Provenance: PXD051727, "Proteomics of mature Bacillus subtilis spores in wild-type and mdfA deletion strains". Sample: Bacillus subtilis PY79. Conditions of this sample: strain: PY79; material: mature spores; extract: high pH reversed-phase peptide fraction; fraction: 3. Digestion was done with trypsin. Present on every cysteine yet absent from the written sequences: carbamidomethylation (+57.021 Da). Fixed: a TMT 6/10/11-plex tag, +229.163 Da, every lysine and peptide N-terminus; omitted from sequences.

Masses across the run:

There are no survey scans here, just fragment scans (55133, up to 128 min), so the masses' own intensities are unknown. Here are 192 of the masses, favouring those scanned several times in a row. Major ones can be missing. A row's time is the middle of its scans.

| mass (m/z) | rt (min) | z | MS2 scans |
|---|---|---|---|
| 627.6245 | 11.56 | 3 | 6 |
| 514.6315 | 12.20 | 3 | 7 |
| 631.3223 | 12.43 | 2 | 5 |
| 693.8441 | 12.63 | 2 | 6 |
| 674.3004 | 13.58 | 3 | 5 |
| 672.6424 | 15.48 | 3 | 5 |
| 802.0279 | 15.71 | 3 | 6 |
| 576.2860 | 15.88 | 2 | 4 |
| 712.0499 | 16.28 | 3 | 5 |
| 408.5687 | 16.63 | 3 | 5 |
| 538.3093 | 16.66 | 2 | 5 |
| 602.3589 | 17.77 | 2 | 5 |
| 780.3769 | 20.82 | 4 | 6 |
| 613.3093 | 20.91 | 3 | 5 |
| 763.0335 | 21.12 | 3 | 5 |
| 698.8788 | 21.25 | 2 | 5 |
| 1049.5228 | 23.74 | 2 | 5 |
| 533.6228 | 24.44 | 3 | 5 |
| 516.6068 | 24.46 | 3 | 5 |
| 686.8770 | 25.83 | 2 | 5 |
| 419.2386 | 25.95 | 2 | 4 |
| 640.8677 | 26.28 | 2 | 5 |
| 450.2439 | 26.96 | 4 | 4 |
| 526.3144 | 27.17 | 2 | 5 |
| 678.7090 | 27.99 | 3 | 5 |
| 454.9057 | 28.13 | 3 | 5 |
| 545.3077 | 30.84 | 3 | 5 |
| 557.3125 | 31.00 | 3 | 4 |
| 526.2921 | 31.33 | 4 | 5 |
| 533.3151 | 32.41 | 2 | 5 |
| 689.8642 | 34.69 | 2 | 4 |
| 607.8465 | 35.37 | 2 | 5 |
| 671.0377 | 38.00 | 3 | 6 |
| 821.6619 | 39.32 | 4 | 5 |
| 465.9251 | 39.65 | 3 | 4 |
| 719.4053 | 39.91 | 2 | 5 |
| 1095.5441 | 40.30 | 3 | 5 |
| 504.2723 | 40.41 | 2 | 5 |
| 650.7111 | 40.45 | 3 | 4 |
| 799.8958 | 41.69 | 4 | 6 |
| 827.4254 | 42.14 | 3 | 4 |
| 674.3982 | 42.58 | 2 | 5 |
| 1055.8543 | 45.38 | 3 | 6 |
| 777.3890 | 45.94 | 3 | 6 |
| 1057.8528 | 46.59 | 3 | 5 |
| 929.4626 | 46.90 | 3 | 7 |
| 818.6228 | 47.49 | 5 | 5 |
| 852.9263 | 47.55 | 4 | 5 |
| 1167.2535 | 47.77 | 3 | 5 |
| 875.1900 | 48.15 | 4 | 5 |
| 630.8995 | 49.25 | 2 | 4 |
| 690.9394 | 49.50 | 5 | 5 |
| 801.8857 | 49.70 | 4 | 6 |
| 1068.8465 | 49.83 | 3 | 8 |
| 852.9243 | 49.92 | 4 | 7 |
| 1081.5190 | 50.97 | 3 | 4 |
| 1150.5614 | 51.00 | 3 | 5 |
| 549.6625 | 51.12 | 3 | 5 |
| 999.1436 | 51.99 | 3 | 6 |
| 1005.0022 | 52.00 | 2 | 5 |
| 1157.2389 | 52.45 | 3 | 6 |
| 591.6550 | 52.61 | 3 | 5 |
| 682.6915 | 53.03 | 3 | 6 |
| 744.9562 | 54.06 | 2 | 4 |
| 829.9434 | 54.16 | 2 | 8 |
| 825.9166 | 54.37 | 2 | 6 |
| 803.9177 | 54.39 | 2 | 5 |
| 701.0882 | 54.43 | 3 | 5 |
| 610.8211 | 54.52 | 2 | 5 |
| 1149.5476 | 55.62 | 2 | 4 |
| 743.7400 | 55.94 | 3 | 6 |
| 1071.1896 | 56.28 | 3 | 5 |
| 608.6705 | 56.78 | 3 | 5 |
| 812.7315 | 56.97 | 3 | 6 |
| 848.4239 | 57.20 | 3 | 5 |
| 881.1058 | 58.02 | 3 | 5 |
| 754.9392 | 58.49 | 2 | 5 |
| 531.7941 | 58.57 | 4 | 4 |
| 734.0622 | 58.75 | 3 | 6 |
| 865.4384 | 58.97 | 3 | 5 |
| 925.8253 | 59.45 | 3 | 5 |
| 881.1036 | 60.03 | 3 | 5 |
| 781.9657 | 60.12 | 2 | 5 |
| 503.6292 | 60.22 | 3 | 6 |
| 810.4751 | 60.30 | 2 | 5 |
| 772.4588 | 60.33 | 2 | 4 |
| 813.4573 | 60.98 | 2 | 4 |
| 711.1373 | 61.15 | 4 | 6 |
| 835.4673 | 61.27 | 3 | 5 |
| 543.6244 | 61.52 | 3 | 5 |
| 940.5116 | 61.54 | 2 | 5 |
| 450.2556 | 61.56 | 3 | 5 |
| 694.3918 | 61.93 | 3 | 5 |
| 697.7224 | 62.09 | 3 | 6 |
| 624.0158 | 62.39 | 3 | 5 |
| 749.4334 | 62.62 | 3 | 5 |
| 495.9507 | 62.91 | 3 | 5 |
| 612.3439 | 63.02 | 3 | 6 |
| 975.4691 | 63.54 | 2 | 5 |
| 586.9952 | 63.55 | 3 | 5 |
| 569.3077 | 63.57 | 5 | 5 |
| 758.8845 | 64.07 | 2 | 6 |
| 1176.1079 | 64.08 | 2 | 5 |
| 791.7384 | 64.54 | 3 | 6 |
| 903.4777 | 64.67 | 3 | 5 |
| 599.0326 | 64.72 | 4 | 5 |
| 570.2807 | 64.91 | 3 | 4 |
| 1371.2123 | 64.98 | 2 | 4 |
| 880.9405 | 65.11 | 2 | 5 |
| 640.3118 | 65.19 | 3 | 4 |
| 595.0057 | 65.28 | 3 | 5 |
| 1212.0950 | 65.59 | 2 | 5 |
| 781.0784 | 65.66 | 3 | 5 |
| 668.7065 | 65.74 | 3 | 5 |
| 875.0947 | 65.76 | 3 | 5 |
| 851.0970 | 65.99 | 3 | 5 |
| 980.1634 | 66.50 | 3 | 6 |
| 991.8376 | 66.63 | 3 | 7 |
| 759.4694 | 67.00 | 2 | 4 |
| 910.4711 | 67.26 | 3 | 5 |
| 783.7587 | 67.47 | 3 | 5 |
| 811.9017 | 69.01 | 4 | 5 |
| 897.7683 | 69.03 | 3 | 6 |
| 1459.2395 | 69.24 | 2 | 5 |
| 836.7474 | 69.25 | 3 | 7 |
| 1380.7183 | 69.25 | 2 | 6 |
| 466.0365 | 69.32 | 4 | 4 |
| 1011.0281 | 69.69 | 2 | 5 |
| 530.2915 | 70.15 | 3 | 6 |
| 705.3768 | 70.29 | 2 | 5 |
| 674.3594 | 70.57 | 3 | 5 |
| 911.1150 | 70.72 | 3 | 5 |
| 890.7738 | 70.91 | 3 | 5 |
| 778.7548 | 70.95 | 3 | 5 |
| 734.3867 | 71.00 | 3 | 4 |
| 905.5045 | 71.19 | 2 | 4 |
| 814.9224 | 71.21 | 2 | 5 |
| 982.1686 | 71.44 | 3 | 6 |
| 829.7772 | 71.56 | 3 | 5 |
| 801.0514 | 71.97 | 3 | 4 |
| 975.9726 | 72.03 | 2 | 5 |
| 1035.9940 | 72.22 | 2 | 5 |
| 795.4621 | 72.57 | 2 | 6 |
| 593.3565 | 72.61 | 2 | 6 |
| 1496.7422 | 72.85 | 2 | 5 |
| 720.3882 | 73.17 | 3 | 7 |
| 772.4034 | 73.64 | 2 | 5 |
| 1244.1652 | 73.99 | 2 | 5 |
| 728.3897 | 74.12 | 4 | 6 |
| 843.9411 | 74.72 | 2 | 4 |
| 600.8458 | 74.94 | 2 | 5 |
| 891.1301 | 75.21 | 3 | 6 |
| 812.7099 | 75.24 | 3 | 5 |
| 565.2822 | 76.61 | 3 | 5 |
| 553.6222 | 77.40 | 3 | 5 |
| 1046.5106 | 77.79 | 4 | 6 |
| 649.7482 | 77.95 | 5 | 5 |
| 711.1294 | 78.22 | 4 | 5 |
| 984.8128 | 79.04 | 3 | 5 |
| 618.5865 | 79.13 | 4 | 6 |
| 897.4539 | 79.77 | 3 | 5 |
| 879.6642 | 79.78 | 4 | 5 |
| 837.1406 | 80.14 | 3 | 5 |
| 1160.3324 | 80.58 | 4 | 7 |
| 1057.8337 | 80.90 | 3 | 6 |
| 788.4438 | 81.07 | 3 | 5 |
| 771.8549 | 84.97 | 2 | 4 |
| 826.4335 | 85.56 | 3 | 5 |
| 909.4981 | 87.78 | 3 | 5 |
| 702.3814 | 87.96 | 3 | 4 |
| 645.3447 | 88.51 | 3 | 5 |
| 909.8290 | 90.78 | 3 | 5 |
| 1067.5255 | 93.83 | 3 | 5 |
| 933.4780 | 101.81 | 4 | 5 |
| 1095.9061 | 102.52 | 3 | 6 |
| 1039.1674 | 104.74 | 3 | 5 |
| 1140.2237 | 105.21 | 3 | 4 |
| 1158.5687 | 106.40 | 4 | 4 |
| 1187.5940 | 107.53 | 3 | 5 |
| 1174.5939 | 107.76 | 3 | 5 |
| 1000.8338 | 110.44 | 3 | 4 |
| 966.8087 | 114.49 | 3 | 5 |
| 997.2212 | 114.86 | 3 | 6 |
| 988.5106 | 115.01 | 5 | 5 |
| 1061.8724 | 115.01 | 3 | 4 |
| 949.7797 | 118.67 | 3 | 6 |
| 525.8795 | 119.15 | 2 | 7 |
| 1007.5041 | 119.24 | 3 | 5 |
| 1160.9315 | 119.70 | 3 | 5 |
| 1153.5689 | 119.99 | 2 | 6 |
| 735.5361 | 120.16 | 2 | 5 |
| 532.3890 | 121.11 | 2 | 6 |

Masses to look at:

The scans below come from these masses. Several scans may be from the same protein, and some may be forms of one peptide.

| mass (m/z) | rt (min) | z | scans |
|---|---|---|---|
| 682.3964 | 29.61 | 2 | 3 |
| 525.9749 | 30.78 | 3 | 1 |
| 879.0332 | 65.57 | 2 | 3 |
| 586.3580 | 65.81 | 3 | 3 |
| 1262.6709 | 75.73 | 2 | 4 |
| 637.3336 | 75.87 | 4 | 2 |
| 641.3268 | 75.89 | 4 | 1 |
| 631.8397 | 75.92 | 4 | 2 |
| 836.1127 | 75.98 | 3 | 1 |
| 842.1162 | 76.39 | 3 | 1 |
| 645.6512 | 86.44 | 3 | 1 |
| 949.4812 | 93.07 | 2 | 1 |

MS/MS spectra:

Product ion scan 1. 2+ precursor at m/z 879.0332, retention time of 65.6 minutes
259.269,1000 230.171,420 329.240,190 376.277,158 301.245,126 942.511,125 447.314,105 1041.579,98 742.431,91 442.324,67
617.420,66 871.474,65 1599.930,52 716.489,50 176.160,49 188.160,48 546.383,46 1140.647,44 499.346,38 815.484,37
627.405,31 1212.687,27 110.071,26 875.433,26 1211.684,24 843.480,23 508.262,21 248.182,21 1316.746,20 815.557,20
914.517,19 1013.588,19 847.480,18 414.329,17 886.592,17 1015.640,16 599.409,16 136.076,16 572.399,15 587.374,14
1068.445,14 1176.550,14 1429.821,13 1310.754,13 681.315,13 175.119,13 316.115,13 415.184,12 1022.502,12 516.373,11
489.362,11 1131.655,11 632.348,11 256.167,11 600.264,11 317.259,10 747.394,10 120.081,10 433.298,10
Fragment annotation:
230.171	cleaved tag
301.245	a1
316.115	internal-DEA
329.240	b1
376.277	y1
414.329	a2
415.184	internal-DEAV
442.324	b2
447.314	y2
499.346	b3
546.383	y3
599.409	y4-H2O
617.420	y4
627.405	b4
716.489	y5
742.431	b5
815.557	y6
843.480	a6
871.474	b6
886.592	y7
914.517	a7
942.511	b7
1013.588	a8
1015.640	y8
1041.579	b8
1140.647	b9
1211.684	b10
1212.687	b10 isotope
1310.754	b11
Matches: {"VIGQDEAVVAVAK": 0.99}

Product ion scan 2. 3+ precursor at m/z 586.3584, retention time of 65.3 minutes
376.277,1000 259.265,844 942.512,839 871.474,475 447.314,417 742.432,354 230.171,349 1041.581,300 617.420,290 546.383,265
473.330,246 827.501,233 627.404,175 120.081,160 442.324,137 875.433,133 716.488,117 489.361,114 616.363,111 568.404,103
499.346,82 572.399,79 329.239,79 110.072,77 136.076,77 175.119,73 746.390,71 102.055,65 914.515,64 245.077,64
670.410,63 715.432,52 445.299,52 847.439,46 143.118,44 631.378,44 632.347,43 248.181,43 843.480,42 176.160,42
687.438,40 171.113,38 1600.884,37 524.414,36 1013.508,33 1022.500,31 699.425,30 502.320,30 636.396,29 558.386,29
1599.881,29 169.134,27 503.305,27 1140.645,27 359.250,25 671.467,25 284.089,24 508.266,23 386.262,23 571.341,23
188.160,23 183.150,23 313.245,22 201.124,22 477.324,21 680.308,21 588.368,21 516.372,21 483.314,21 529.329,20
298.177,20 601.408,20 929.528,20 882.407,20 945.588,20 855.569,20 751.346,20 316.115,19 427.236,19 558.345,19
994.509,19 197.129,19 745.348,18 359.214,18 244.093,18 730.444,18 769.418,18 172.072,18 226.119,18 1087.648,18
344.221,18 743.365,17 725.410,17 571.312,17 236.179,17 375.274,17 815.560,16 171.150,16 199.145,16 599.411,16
Same neutral mass as scan 1, in a different charge state and at about the same time. Recurring here: that scan's b8, b9, y1, y2, y3, y4, y5 and y6.
Fragment annotation:
102.055	imm(E)
143.118	internal-IG-CO
171.113	internal-IG
171.150	internal-VV-CO
199.145	internal-VV
230.171	cleaved tag
244.093	internal-QD
245.077	internal-DE
316.115	internal-DEA
329.239	b1
359.250	y1-NH3
376.277	y1
442.324	b2
447.314	y2
499.346	b3
546.383	y3
599.411	y4-H2O
617.420	y4
627.404	b4
716.488	y5
725.410	b5-NH3
742.432	b5
815.560	y6
843.480	a6
871.474	b6
914.515	a7
942.512	b7
1041.581	b8
1140.645	b9
Matches: {"VIGQDEAVVAVAK": 0.99}

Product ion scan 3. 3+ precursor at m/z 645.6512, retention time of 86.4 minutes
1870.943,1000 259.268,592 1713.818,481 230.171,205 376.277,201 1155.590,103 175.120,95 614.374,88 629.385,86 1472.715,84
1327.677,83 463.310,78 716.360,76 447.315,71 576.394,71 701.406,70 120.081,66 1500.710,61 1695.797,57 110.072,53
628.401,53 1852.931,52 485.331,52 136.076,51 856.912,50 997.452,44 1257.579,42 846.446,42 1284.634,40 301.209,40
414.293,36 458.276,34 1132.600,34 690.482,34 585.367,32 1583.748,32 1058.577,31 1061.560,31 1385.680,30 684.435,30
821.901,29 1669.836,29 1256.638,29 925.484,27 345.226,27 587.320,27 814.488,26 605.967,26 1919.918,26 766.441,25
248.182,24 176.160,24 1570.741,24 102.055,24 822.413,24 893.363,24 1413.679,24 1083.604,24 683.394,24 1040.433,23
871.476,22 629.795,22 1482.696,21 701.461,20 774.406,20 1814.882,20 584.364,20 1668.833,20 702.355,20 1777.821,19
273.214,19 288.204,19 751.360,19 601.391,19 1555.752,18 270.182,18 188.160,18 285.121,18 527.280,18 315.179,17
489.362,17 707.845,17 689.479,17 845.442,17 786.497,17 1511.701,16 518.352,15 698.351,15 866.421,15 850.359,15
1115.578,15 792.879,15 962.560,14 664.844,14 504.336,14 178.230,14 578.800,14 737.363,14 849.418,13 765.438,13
Fragment annotation:
102.055	imm(E)
120.081	imm(F)
175.120	y1
230.171	cleaved tag
273.214	a1
288.204	y2
301.209	b1
414.293	b2
458.276	y4-CH4SO
485.331	b3
587.320	y5-CH4SO
614.374	b4
683.394	b5-H2O
701.406	b5
716.360	y6-CH4SO
786.497	a6
814.488	b6
1155.590	b9
1256.638	a10
1257.579	y11-CH4SO
1284.634	b10
1385.680	a11
1413.679	b11
1472.715	a12
1482.696	b12-H2O
1500.710	b12
1570.741	y14-CH4SO
1583.748	b13-CH4SO
Matches: {"ALAESIFGDEESM[Oxidation]IR, carrying a sodium ion in place of a proton (+21.982 Da) at an undetermined site": 0.40, "something else": 0.60}

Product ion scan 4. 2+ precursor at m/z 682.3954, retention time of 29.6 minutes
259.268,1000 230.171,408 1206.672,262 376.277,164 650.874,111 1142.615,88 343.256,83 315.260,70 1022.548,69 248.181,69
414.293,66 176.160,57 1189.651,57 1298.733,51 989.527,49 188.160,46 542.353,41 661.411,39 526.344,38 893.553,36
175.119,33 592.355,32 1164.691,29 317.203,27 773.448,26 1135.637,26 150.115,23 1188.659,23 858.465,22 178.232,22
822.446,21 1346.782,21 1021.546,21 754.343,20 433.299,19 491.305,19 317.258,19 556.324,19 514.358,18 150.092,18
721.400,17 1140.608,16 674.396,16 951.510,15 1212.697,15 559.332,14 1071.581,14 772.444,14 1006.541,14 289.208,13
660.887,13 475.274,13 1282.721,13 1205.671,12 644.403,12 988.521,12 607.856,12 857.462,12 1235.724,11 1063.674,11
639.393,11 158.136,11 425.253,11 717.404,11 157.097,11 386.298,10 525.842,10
Fragment annotation:
230.171	cleaved tag
315.260	a1
343.256	b1
376.277	y1
386.298	a2
414.293	b2
491.305	y2
514.358	a3
542.353	b3
592.355	y3
721.400	y4
772.444	b5
822.446	y5
988.521	b7
1021.546	y7
Matches: {"IAQTETDK": 0.99}

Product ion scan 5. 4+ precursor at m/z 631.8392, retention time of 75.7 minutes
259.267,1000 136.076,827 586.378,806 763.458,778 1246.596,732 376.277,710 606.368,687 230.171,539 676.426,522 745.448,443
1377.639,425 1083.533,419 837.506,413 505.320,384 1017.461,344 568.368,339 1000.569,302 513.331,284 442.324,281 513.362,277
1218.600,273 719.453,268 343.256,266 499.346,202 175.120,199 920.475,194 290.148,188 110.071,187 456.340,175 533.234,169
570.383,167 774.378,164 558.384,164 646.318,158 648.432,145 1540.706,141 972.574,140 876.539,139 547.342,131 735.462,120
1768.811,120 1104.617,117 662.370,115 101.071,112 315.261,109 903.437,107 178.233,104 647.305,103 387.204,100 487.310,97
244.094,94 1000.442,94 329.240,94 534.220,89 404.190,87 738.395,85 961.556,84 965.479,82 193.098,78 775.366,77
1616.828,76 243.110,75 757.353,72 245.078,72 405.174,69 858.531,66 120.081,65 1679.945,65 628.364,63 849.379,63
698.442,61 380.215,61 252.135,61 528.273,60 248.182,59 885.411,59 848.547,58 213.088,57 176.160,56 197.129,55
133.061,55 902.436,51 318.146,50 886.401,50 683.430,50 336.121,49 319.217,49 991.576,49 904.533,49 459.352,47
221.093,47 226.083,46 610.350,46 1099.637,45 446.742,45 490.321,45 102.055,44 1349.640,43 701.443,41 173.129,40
Fragment annotation:
101.071	imm(Q)
102.055	imm(E)
136.076	imm(Y)
226.083	internal-EGG-H2O
230.171	cleaved tag
243.110	internal-GGQ
244.094	internal-EGG
252.135	internal-PPG
315.261	a1
318.146	internal-PGY
336.121	internal-GYD
343.256	b1
376.277	y1
442.324	b2
487.310	y2-H2O
499.346	b3
505.320	y2
558.384	a4
568.368	b4-H2O
586.378	b4
606.368	y3
683.430	b5
701.443	y4-H2O
719.453	y4
837.506	b7
904.533	y6
961.556	y7
972.574	a8
1000.569	b8
1099.637	b9
Matches: {"LVGSPPGYVGYDEGGQLTEK": 0.99}

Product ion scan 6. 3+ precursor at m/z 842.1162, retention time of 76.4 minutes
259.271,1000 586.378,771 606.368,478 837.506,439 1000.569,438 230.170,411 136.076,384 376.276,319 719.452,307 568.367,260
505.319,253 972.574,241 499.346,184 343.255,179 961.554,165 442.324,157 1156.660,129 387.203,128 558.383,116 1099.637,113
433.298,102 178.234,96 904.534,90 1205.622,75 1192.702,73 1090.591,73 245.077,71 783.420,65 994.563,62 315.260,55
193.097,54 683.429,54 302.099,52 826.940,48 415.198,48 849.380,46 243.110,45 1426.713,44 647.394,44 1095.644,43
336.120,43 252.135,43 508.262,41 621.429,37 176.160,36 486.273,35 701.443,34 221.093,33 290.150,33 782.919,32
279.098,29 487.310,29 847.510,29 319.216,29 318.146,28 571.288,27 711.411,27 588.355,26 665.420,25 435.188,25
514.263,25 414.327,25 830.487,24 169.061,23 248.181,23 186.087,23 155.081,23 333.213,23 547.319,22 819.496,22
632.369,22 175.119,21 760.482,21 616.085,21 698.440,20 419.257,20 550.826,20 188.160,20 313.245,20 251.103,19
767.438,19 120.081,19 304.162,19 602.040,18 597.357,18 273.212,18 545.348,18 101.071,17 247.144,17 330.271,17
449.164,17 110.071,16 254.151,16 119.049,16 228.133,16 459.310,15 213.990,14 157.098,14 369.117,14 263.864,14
Same neutral mass as scan 5, at another charge. The peaks in common include scan 5's b8, b9, y1, y2, y3, y4, y6 and y7.
Fragment annotation:
101.071	imm(Q)
136.076	imm(Y)
155.081	internal-PG
157.098	internal-VG
186.087	internal-GQ
193.097	internal-GY-CO
221.093	internal-GY
230.170	cleaved tag
243.110	internal-GGQ
245.077	internal-DE
251.103	internal-YD-CO
252.135	internal-PPG
279.098	internal-YD
302.099	internal-DEG
315.260	a1
318.146	internal-PGY
336.120	internal-GYD
343.255	b1
376.276	y1
414.327	a2
415.198	internal-PPGY
435.188	internal-VGYD
442.324	b2
487.310	y2-H2O
499.346	b3
505.319	y2
514.263	internal-PPGYV
558.383	a4
568.367	b4-H2O
571.288	internal-PPGYVG
586.378	b4
588.355	y3-H2O
606.368	y3
665.420	b5-H2O
683.429	b5
701.443	y4-H2O
719.452	y4
819.496	b7-H2O
830.487	y5-NH3
837.506	b7
847.510	y5
904.534	y6
961.554	y7
972.574	a8
1000.569	b8
1090.591	y8
1099.637	b9
1156.660	b10
1205.622	y9
Matches: {"LVGSPPGYVGYDEGGQLTEK": 0.99}

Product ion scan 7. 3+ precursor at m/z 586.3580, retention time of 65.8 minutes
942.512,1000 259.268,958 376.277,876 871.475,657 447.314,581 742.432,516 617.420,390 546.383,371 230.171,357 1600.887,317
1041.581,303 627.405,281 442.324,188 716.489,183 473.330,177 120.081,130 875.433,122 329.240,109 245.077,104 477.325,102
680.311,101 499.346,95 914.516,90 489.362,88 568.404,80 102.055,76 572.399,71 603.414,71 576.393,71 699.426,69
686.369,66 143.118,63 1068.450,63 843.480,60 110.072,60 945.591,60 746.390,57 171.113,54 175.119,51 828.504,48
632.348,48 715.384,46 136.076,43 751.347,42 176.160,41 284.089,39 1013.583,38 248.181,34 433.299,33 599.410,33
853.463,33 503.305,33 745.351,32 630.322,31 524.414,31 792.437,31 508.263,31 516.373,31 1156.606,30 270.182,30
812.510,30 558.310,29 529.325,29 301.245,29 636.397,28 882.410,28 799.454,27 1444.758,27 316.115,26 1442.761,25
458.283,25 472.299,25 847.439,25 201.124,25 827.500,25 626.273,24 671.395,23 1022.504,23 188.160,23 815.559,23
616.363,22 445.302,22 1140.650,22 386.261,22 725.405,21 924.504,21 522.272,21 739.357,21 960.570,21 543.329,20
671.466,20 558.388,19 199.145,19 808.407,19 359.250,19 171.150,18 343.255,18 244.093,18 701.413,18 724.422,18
The same neutral mass as scan 1, in a different charge state and at about the same time. Recurring here: scan 1's b8, b9, y1, y2, y3, y4, y5 and y6.
Fragment annotation:
102.055	imm(E)
143.118	internal-IG-CO
171.113	internal-IG
171.150	internal-VV-CO
199.145	internal-VV
230.171	cleaved tag
244.093	internal-QD
245.077	internal-DE
270.182	internal-AVV
301.245	a1
316.115	internal-DEA
329.240	b1
359.250	y1-NH3
376.277	y1
442.324	b2
447.314	y2
499.346	b3
546.383	y3
599.410	y4-H2O
617.420	y4
627.405	b4
716.489	y5
724.422	b5-H2O
725.405	b5-NH3
742.432	b5
815.559	y6
843.480	a6
853.463	b6-H2O
871.475	b6
914.516	a7
924.504	b7-H2O
942.512	b7
1013.583	a8
1041.581	b8
1140.650	b9
Matches: {"VIGQDEAVVAVAK": 0.99}
Looks chimeric with: GAAEQILEDAKR (3+, m/z 587.01): y1 175.119, b4 558.310, y3 603.414, b5 686.369, b6 799.454, y6 960.570, b9 1156.606

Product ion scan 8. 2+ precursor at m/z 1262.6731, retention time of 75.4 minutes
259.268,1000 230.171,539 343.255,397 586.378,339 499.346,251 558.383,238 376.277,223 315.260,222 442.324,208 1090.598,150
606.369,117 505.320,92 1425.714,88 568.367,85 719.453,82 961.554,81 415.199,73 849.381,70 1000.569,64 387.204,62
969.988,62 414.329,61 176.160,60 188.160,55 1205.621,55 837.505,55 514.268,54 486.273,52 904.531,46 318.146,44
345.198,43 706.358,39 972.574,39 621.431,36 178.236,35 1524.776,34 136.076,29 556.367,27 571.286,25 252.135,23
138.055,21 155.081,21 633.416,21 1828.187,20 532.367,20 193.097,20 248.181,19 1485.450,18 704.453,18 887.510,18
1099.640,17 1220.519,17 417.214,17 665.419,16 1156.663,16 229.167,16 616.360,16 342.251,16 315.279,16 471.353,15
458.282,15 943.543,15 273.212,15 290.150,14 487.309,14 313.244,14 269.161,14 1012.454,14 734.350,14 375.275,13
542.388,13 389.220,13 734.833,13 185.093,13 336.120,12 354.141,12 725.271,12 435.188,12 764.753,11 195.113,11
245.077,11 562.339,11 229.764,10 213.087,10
The same neutral mass as scan 5, in a different charge state and at about the same time. The peaks in common include that scan's b8, b9, y1, y2, y3, y4, y6 and y7.
Fragment annotation:
136.076	imm(Y)
155.081	internal-PG
185.093	internal-SP
195.113	internal-PP
230.171	cleaved tag
245.077	internal-DE
252.135	internal-PPG
315.260	a1
318.146	internal-PGY
336.120	internal-GYD
343.255	b1
376.277	y1
414.329	a2
415.199	internal-PPGY
417.214	internal-PGYV
435.188	internal-VGYD
442.324	b2
471.353	a3
487.309	y2-H2O
499.346	b3
505.320	y2
514.268	internal-PPGYV
558.383	a4
568.367	b4-H2O
571.286	internal-PPGYVG
586.378	b4
606.369	y3
665.419	b5-H2O
719.453	y4
837.505	b7
887.510	y6-NH3
904.531	y6
943.543	y7-H2O
961.554	y7
969.988	y16^2+
972.574	a8
1000.569	b8
1090.598	y8
1099.640	b9
1156.663	b10
1205.621	y9
1425.714	y11
1524.776	y12
Matches: {"LVGSPPGYVGYDEGGQLTEK": 0.99}

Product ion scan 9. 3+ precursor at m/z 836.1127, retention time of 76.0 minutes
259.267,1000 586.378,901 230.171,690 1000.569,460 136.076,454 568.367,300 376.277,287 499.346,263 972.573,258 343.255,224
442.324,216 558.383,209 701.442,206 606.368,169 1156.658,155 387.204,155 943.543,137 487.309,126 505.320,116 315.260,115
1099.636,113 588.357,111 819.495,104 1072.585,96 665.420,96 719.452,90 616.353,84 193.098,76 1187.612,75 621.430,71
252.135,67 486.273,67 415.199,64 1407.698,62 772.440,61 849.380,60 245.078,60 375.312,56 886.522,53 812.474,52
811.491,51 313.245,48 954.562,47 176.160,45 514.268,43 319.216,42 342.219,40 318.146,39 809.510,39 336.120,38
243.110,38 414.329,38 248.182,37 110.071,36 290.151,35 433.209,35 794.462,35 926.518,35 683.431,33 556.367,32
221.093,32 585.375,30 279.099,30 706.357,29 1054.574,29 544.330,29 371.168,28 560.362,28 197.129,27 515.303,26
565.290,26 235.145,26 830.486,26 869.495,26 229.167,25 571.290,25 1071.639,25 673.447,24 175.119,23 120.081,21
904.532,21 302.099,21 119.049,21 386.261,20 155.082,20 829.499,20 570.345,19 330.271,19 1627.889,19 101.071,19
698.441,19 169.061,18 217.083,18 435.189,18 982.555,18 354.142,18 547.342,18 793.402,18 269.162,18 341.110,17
Fragment annotation: nothing assigned
Matches: no confident match

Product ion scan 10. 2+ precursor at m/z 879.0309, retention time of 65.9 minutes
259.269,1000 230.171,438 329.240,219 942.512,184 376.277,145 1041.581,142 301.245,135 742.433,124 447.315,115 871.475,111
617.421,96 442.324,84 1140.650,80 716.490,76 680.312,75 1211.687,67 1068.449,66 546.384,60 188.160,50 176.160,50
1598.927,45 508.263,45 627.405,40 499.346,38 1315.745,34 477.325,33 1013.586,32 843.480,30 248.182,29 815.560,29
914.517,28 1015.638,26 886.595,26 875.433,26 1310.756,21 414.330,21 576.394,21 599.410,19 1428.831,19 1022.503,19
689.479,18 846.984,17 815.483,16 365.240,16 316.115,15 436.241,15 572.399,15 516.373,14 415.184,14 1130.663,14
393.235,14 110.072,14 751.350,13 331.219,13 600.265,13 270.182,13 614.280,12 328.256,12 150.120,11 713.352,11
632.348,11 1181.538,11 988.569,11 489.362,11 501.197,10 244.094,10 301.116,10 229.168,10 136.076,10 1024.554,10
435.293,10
The same precursor as scan 1 and at about the same time. Recurring here: scan 1's y1, y2, y3, y4, y5, y6, y7 and y8.
Fragment annotation:
230.171	cleaved tag
244.094	internal-QD
270.182	internal-AVV
301.116	internal-GQD
301.245	a1
316.115	internal-DEA
329.240	b1
376.277	y1
414.330	a2
415.184	internal-DEAV
442.324	b2
447.315	y2
499.346	b3
546.384	y3
599.410	y4-H2O
617.421	y4
627.405	b4
716.490	y5
742.433	b5
815.560	y6
843.480	a6
871.475	b6
886.595	y7
914.517	a7
942.512	b7
1013.586	a8
1015.638	y8
1024.554	b8-NH3
1041.581	b8
1130.663	y9
1140.650	b9
1211.687	b10
1310.756	b11
1315.745	y11
1428.831	y12
Matches: {"VIGQDEAVVAVAK": 0.99}

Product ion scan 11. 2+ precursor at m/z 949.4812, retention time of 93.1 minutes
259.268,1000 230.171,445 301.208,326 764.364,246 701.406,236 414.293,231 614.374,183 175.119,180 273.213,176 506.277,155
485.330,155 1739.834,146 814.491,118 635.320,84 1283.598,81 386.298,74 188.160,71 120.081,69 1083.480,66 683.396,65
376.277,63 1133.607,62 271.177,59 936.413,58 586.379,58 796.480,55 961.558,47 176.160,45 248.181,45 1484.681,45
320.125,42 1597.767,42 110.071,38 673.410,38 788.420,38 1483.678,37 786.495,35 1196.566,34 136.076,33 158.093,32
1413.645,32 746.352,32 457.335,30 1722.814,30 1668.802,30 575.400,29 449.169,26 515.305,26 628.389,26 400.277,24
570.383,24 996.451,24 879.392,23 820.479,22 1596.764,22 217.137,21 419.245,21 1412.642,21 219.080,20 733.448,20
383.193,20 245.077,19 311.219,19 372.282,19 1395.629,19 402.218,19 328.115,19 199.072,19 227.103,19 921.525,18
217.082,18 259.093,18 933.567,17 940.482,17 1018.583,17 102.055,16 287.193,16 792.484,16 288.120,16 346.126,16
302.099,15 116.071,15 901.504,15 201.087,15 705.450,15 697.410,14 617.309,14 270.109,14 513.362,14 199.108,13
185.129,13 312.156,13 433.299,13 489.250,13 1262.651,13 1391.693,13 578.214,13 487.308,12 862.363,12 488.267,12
Fragment annotation:
102.055	imm(E)
120.081	imm(F)
158.093	y1-NH3
175.119	y1
185.129	internal-LA
199.072	internal-ES-H2O
201.087	internal-AE
217.082	internal-ES
219.080	internal-SM
230.171	cleaved tag
245.077	internal-DE
259.093	internal-EE
270.109	internal-AES-H2O
271.177	y2-NH3
273.213	a1
288.120	internal-AES
301.208	b1
302.099	internal-GDE
320.125	internal-FGD
328.115	internal-EES-H2O
346.126	internal-EES
386.298	a2
402.218	y3-NH3
414.293	b2
419.245	y3
449.169	internal-FGDE
457.335	a3
485.330	b3
488.267	y4-H2O
489.250	y4-NH3
506.277	y4
586.379	a4
614.374	b4
617.309	y5-H2O
635.320	y5
673.410	a5
683.396	b5-H2O
701.406	b5
746.352	y6-H2O
764.364	y6
786.495	a6
796.480	b6-H2O
814.491	b6
862.363	y7-NH3
879.392	y7
933.567	a7
936.413	y8
961.558	b7
1018.583	b8
1083.480	y9
1133.607	b9
1196.566	y10
1262.651	b10
1283.598	y11
1391.693	b11
1412.642	y12
1413.645	y12 isotope
1483.678	y13
1484.681	y13 isotope
1596.764	y14
1597.767	y14 isotope
Matches: {"ALAESIFGDEESMIR at M+1": 0.99}

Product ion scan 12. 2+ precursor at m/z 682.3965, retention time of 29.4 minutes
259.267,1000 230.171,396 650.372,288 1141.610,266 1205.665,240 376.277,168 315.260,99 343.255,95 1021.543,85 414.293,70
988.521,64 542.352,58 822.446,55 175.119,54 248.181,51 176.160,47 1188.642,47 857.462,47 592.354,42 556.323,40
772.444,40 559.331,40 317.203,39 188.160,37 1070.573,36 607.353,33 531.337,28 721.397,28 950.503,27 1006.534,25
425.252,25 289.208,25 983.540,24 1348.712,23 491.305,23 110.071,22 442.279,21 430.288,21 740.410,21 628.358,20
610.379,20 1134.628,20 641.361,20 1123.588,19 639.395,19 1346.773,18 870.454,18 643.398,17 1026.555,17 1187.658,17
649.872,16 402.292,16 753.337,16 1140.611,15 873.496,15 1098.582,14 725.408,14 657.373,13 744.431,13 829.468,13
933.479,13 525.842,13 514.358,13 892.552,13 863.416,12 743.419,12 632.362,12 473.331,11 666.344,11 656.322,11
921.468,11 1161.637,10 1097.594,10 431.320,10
Same precursor as scan 4 and at about the same time. Shared peaks include that scan's b5, b7, y1, y2, y3, y4, y5 and y7.
Fragment annotation:
230.171	cleaved tag
315.260	a1
343.255	b1
376.277	y1
414.293	b2
491.305	y2
514.358	a3
542.352	b3
592.354	y3
643.398	b4
721.397	y4
772.444	b5
822.446	y5
873.496	b6
933.479	y6-NH3
950.503	y6
988.521	b7
1021.543	y7
Matches: {"IAQTETDK": 0.99}

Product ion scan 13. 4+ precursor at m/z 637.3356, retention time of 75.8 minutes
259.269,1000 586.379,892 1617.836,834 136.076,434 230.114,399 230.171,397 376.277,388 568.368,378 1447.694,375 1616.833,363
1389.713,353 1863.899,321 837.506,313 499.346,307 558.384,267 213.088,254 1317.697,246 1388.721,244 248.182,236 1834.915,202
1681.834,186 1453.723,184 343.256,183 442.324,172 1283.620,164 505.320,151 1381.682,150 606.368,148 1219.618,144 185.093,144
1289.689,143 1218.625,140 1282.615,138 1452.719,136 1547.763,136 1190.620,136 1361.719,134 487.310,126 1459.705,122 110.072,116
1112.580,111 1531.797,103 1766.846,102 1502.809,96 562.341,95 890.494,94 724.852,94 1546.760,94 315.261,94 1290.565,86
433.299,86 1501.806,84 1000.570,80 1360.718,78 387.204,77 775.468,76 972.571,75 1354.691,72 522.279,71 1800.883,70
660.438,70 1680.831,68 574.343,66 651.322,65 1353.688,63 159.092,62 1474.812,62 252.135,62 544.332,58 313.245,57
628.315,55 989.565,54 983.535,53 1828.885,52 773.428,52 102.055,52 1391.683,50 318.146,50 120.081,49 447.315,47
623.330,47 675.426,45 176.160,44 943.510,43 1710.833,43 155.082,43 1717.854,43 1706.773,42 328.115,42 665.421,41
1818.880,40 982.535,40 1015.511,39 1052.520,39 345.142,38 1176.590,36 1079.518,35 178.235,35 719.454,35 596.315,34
Compared with scan 8, the neutral mass is about 21.98 Da heavier. Shared peaks include scan 8's b3, b4, b7, b8, y1, y2, y3 and y4. Moved by the same mass: scan 8's y8 to 1112.580, y11 to 1447.694, y12 to 1546.760.
Fragment annotation:
102.055	imm(E)
136.076	imm(Y)
230.171	cleaved tag
252.135	internal-PPG
315.261	a1
318.146	internal-PGY
343.256	b1
376.277	y1
442.324	b2
487.310	y2-H2O
499.346	b3
505.320	y2
558.384	a4
568.368	b4-H2O
586.379	b4
606.368	y3
665.421	b5-H2O
719.454	y4
837.506	b7
972.571	a8
1000.570	b8
1112.580	y8
1447.694	y11
1546.760	y12
1547.763	y12 isotope
1766.846	y14
1863.899	y15
Matches: {"LVGSPPGYVGYDEGGQLTEK and a sodium ion in place of a proton (+21.982 Da), position not fixed by the fragments": 0.90}

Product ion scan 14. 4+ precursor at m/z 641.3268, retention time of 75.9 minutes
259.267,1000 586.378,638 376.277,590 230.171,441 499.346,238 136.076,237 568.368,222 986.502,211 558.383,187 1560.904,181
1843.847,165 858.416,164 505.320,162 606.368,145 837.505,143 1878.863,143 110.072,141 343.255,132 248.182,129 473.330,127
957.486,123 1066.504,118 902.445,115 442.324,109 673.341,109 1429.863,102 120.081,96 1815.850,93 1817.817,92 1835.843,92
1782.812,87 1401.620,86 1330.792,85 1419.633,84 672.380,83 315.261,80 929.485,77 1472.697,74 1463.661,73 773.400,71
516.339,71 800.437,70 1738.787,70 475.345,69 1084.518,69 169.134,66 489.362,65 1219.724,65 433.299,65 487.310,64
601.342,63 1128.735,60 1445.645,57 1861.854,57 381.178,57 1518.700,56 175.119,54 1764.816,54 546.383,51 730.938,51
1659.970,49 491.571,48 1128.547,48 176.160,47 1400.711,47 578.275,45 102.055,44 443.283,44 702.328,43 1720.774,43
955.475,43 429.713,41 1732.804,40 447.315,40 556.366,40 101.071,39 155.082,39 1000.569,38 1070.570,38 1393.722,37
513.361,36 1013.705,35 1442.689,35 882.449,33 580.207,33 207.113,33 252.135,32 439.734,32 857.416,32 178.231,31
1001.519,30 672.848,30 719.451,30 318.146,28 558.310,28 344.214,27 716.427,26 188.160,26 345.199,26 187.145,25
Against scan 8, the neutral mass is about 37.95 Da heavier. The peaks in common include that scan's b3, b4, b7, b8, y1, y2, y3 and y4. Moved by the same mass: that scan's y11 to 1463.661.
Fragment annotation:
101.071	imm(Q)
102.055	imm(E)
136.076	imm(Y)
230.171	cleaved tag
252.135	internal-PPG
315.261	a1
318.146	internal-PGY
343.255	b1
376.277	y1
442.324	b2
487.310	y2-H2O
499.346	b3
505.320	y2
558.383	a4
568.368	b4-H2O
586.378	b4
606.368	y3
719.451	y4
837.505	b7
1000.569	b8
1445.645	y11-H2O
1463.661	y11
1472.697	b12
1764.816	y14-H2O
1782.812	y14
1815.850	a16
1843.847	b16
1861.854	y15-H2O
Matches: {"LVGSPPGYVGYDEGGQLTEK and a calcium ion in place of two protons (+37.947 Da), position not fixed by the fragments": 0.90}

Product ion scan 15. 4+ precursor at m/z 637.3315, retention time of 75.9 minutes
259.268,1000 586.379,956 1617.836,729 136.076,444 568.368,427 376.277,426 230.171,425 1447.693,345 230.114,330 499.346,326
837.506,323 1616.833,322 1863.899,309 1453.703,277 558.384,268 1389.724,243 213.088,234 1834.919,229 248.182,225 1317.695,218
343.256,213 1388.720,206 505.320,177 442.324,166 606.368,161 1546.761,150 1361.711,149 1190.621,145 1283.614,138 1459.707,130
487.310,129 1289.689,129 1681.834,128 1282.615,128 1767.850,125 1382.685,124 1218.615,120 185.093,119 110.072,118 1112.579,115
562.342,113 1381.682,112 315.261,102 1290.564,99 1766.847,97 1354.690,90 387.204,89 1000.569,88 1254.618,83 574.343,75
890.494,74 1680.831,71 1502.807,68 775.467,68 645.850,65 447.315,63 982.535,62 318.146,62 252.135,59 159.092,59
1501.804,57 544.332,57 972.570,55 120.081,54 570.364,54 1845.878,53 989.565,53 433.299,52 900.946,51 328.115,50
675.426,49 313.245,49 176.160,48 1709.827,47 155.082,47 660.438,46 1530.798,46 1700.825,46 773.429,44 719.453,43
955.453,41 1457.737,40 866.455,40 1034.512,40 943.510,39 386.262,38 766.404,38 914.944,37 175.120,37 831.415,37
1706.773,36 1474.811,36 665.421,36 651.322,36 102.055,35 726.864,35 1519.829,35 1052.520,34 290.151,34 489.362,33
Same precursor as scan 13 and at about the same time. Recurring here: that scan's y2, y3, y4, y8, y11, y12, y14 and y15.
Fragment annotation:
102.055	imm(E)
136.076	imm(Y)
230.171	cleaved tag
252.135	internal-PPG
315.261	a1
318.146	internal-PGY
343.256	b1
376.277	y1
442.324	b2
487.310	y2-H2O
499.346	b3
505.320	y2
558.384	a4
568.368	b4-H2O
586.379	b4
606.368	y3
665.421	b5-H2O
719.453	y4
837.506	b7
972.570	a8
1000.569	b8
1112.579	y8
1447.693	y11
1546.761	y12
1709.827	y13
1766.847	y14
1767.850	y14 isotope
1845.878	y15-H2O
1863.899	y15
Matches: {"LVGSPPGYVGYDEGGQLTEK with a sodium ion in place of a proton (+21.982 Da) (unlocalised)": 0.90}

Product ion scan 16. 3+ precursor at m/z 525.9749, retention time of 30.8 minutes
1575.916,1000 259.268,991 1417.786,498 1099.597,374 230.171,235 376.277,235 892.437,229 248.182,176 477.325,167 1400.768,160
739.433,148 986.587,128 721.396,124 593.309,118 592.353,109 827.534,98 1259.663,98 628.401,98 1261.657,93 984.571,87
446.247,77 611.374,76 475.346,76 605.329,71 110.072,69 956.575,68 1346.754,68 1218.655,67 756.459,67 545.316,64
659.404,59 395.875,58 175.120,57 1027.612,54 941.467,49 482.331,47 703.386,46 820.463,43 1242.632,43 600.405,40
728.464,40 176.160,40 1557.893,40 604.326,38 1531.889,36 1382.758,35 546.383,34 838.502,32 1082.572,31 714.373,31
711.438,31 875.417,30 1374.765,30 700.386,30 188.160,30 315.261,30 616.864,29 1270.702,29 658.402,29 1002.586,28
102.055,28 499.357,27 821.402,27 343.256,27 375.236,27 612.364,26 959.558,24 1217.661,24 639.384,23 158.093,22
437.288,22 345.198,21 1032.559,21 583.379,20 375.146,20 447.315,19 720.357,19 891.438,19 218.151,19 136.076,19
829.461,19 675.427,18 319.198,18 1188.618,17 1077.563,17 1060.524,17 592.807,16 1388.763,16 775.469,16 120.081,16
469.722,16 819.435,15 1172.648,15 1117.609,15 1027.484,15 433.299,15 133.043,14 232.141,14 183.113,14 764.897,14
Fragment annotation:
102.055	imm(E)
230.171	cleaved tag
315.261	a1
343.256	b1
376.277	y1
477.325	y2
482.331	b2-NH3
499.357	b2
592.353	y3
600.405	a3
611.374	b3-NH3
628.401	b3
703.386	y4-H2O
721.396	y4
728.464	a4
739.433	b4-NH3
756.459	b4
820.463	y5
838.502	b5-NH3
956.575	a6
984.571	b6
1077.563	y7
1082.572	b7-NH3
1099.597	b7
1575.916	parent
Matches: {"LREQVEDTK": 0.99}

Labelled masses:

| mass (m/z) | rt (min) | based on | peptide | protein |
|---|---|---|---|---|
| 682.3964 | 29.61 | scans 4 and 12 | IAQTETDK | clpC |
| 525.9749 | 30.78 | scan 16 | LREQVEDTK | clpC |
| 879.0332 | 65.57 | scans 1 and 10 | VIGQDEAVVAVAK | clpC |
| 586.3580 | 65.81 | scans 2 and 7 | VIGQDEAVVAVAK | clpC |
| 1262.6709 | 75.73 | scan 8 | LVGSPPGYVGYDEGGQLTEK | clpC |
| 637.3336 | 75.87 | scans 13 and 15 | LVGSPPGYVGYDEGGQLTEK plus a sodium ion in place of a proton (+21.982 Da), site not determined | clpC |
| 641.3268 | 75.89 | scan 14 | LVGSPPGYVGYDEGGQLTEK and a calcium ion in place of two protons (+37.947 Da), position not fixed by the fragments | clpC |
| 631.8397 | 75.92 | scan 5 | LVGSPPGYVGYDEGGQLTEK | clpC |
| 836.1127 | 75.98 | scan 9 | unassigned | - |
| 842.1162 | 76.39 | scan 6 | LVGSPPGYVGYDEGGQLTEK | clpC |
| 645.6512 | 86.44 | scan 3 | ALAESIFGDEESM[Oxidation]IR, carrying a sodium ion in place of a proton (+21.982 Da) at an undetermined site (only a guess) | clpC, if the peptide is right |
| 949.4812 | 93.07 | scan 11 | ALAESIFGDEESMIR at M+1 | clpC |

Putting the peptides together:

- Scans 1, 2, 4, 5, 6, 7, 8, 10, 11, 12, 13, 14, 15 and 16: 5 peptides of Negative regulator of genetic competence ClpC/MecB (clpC, P37571). These scans cover residues 449-457, 491-498, 510-522, 557-571 and 586-605 of its 810 residues. Scan 3 may belong here too.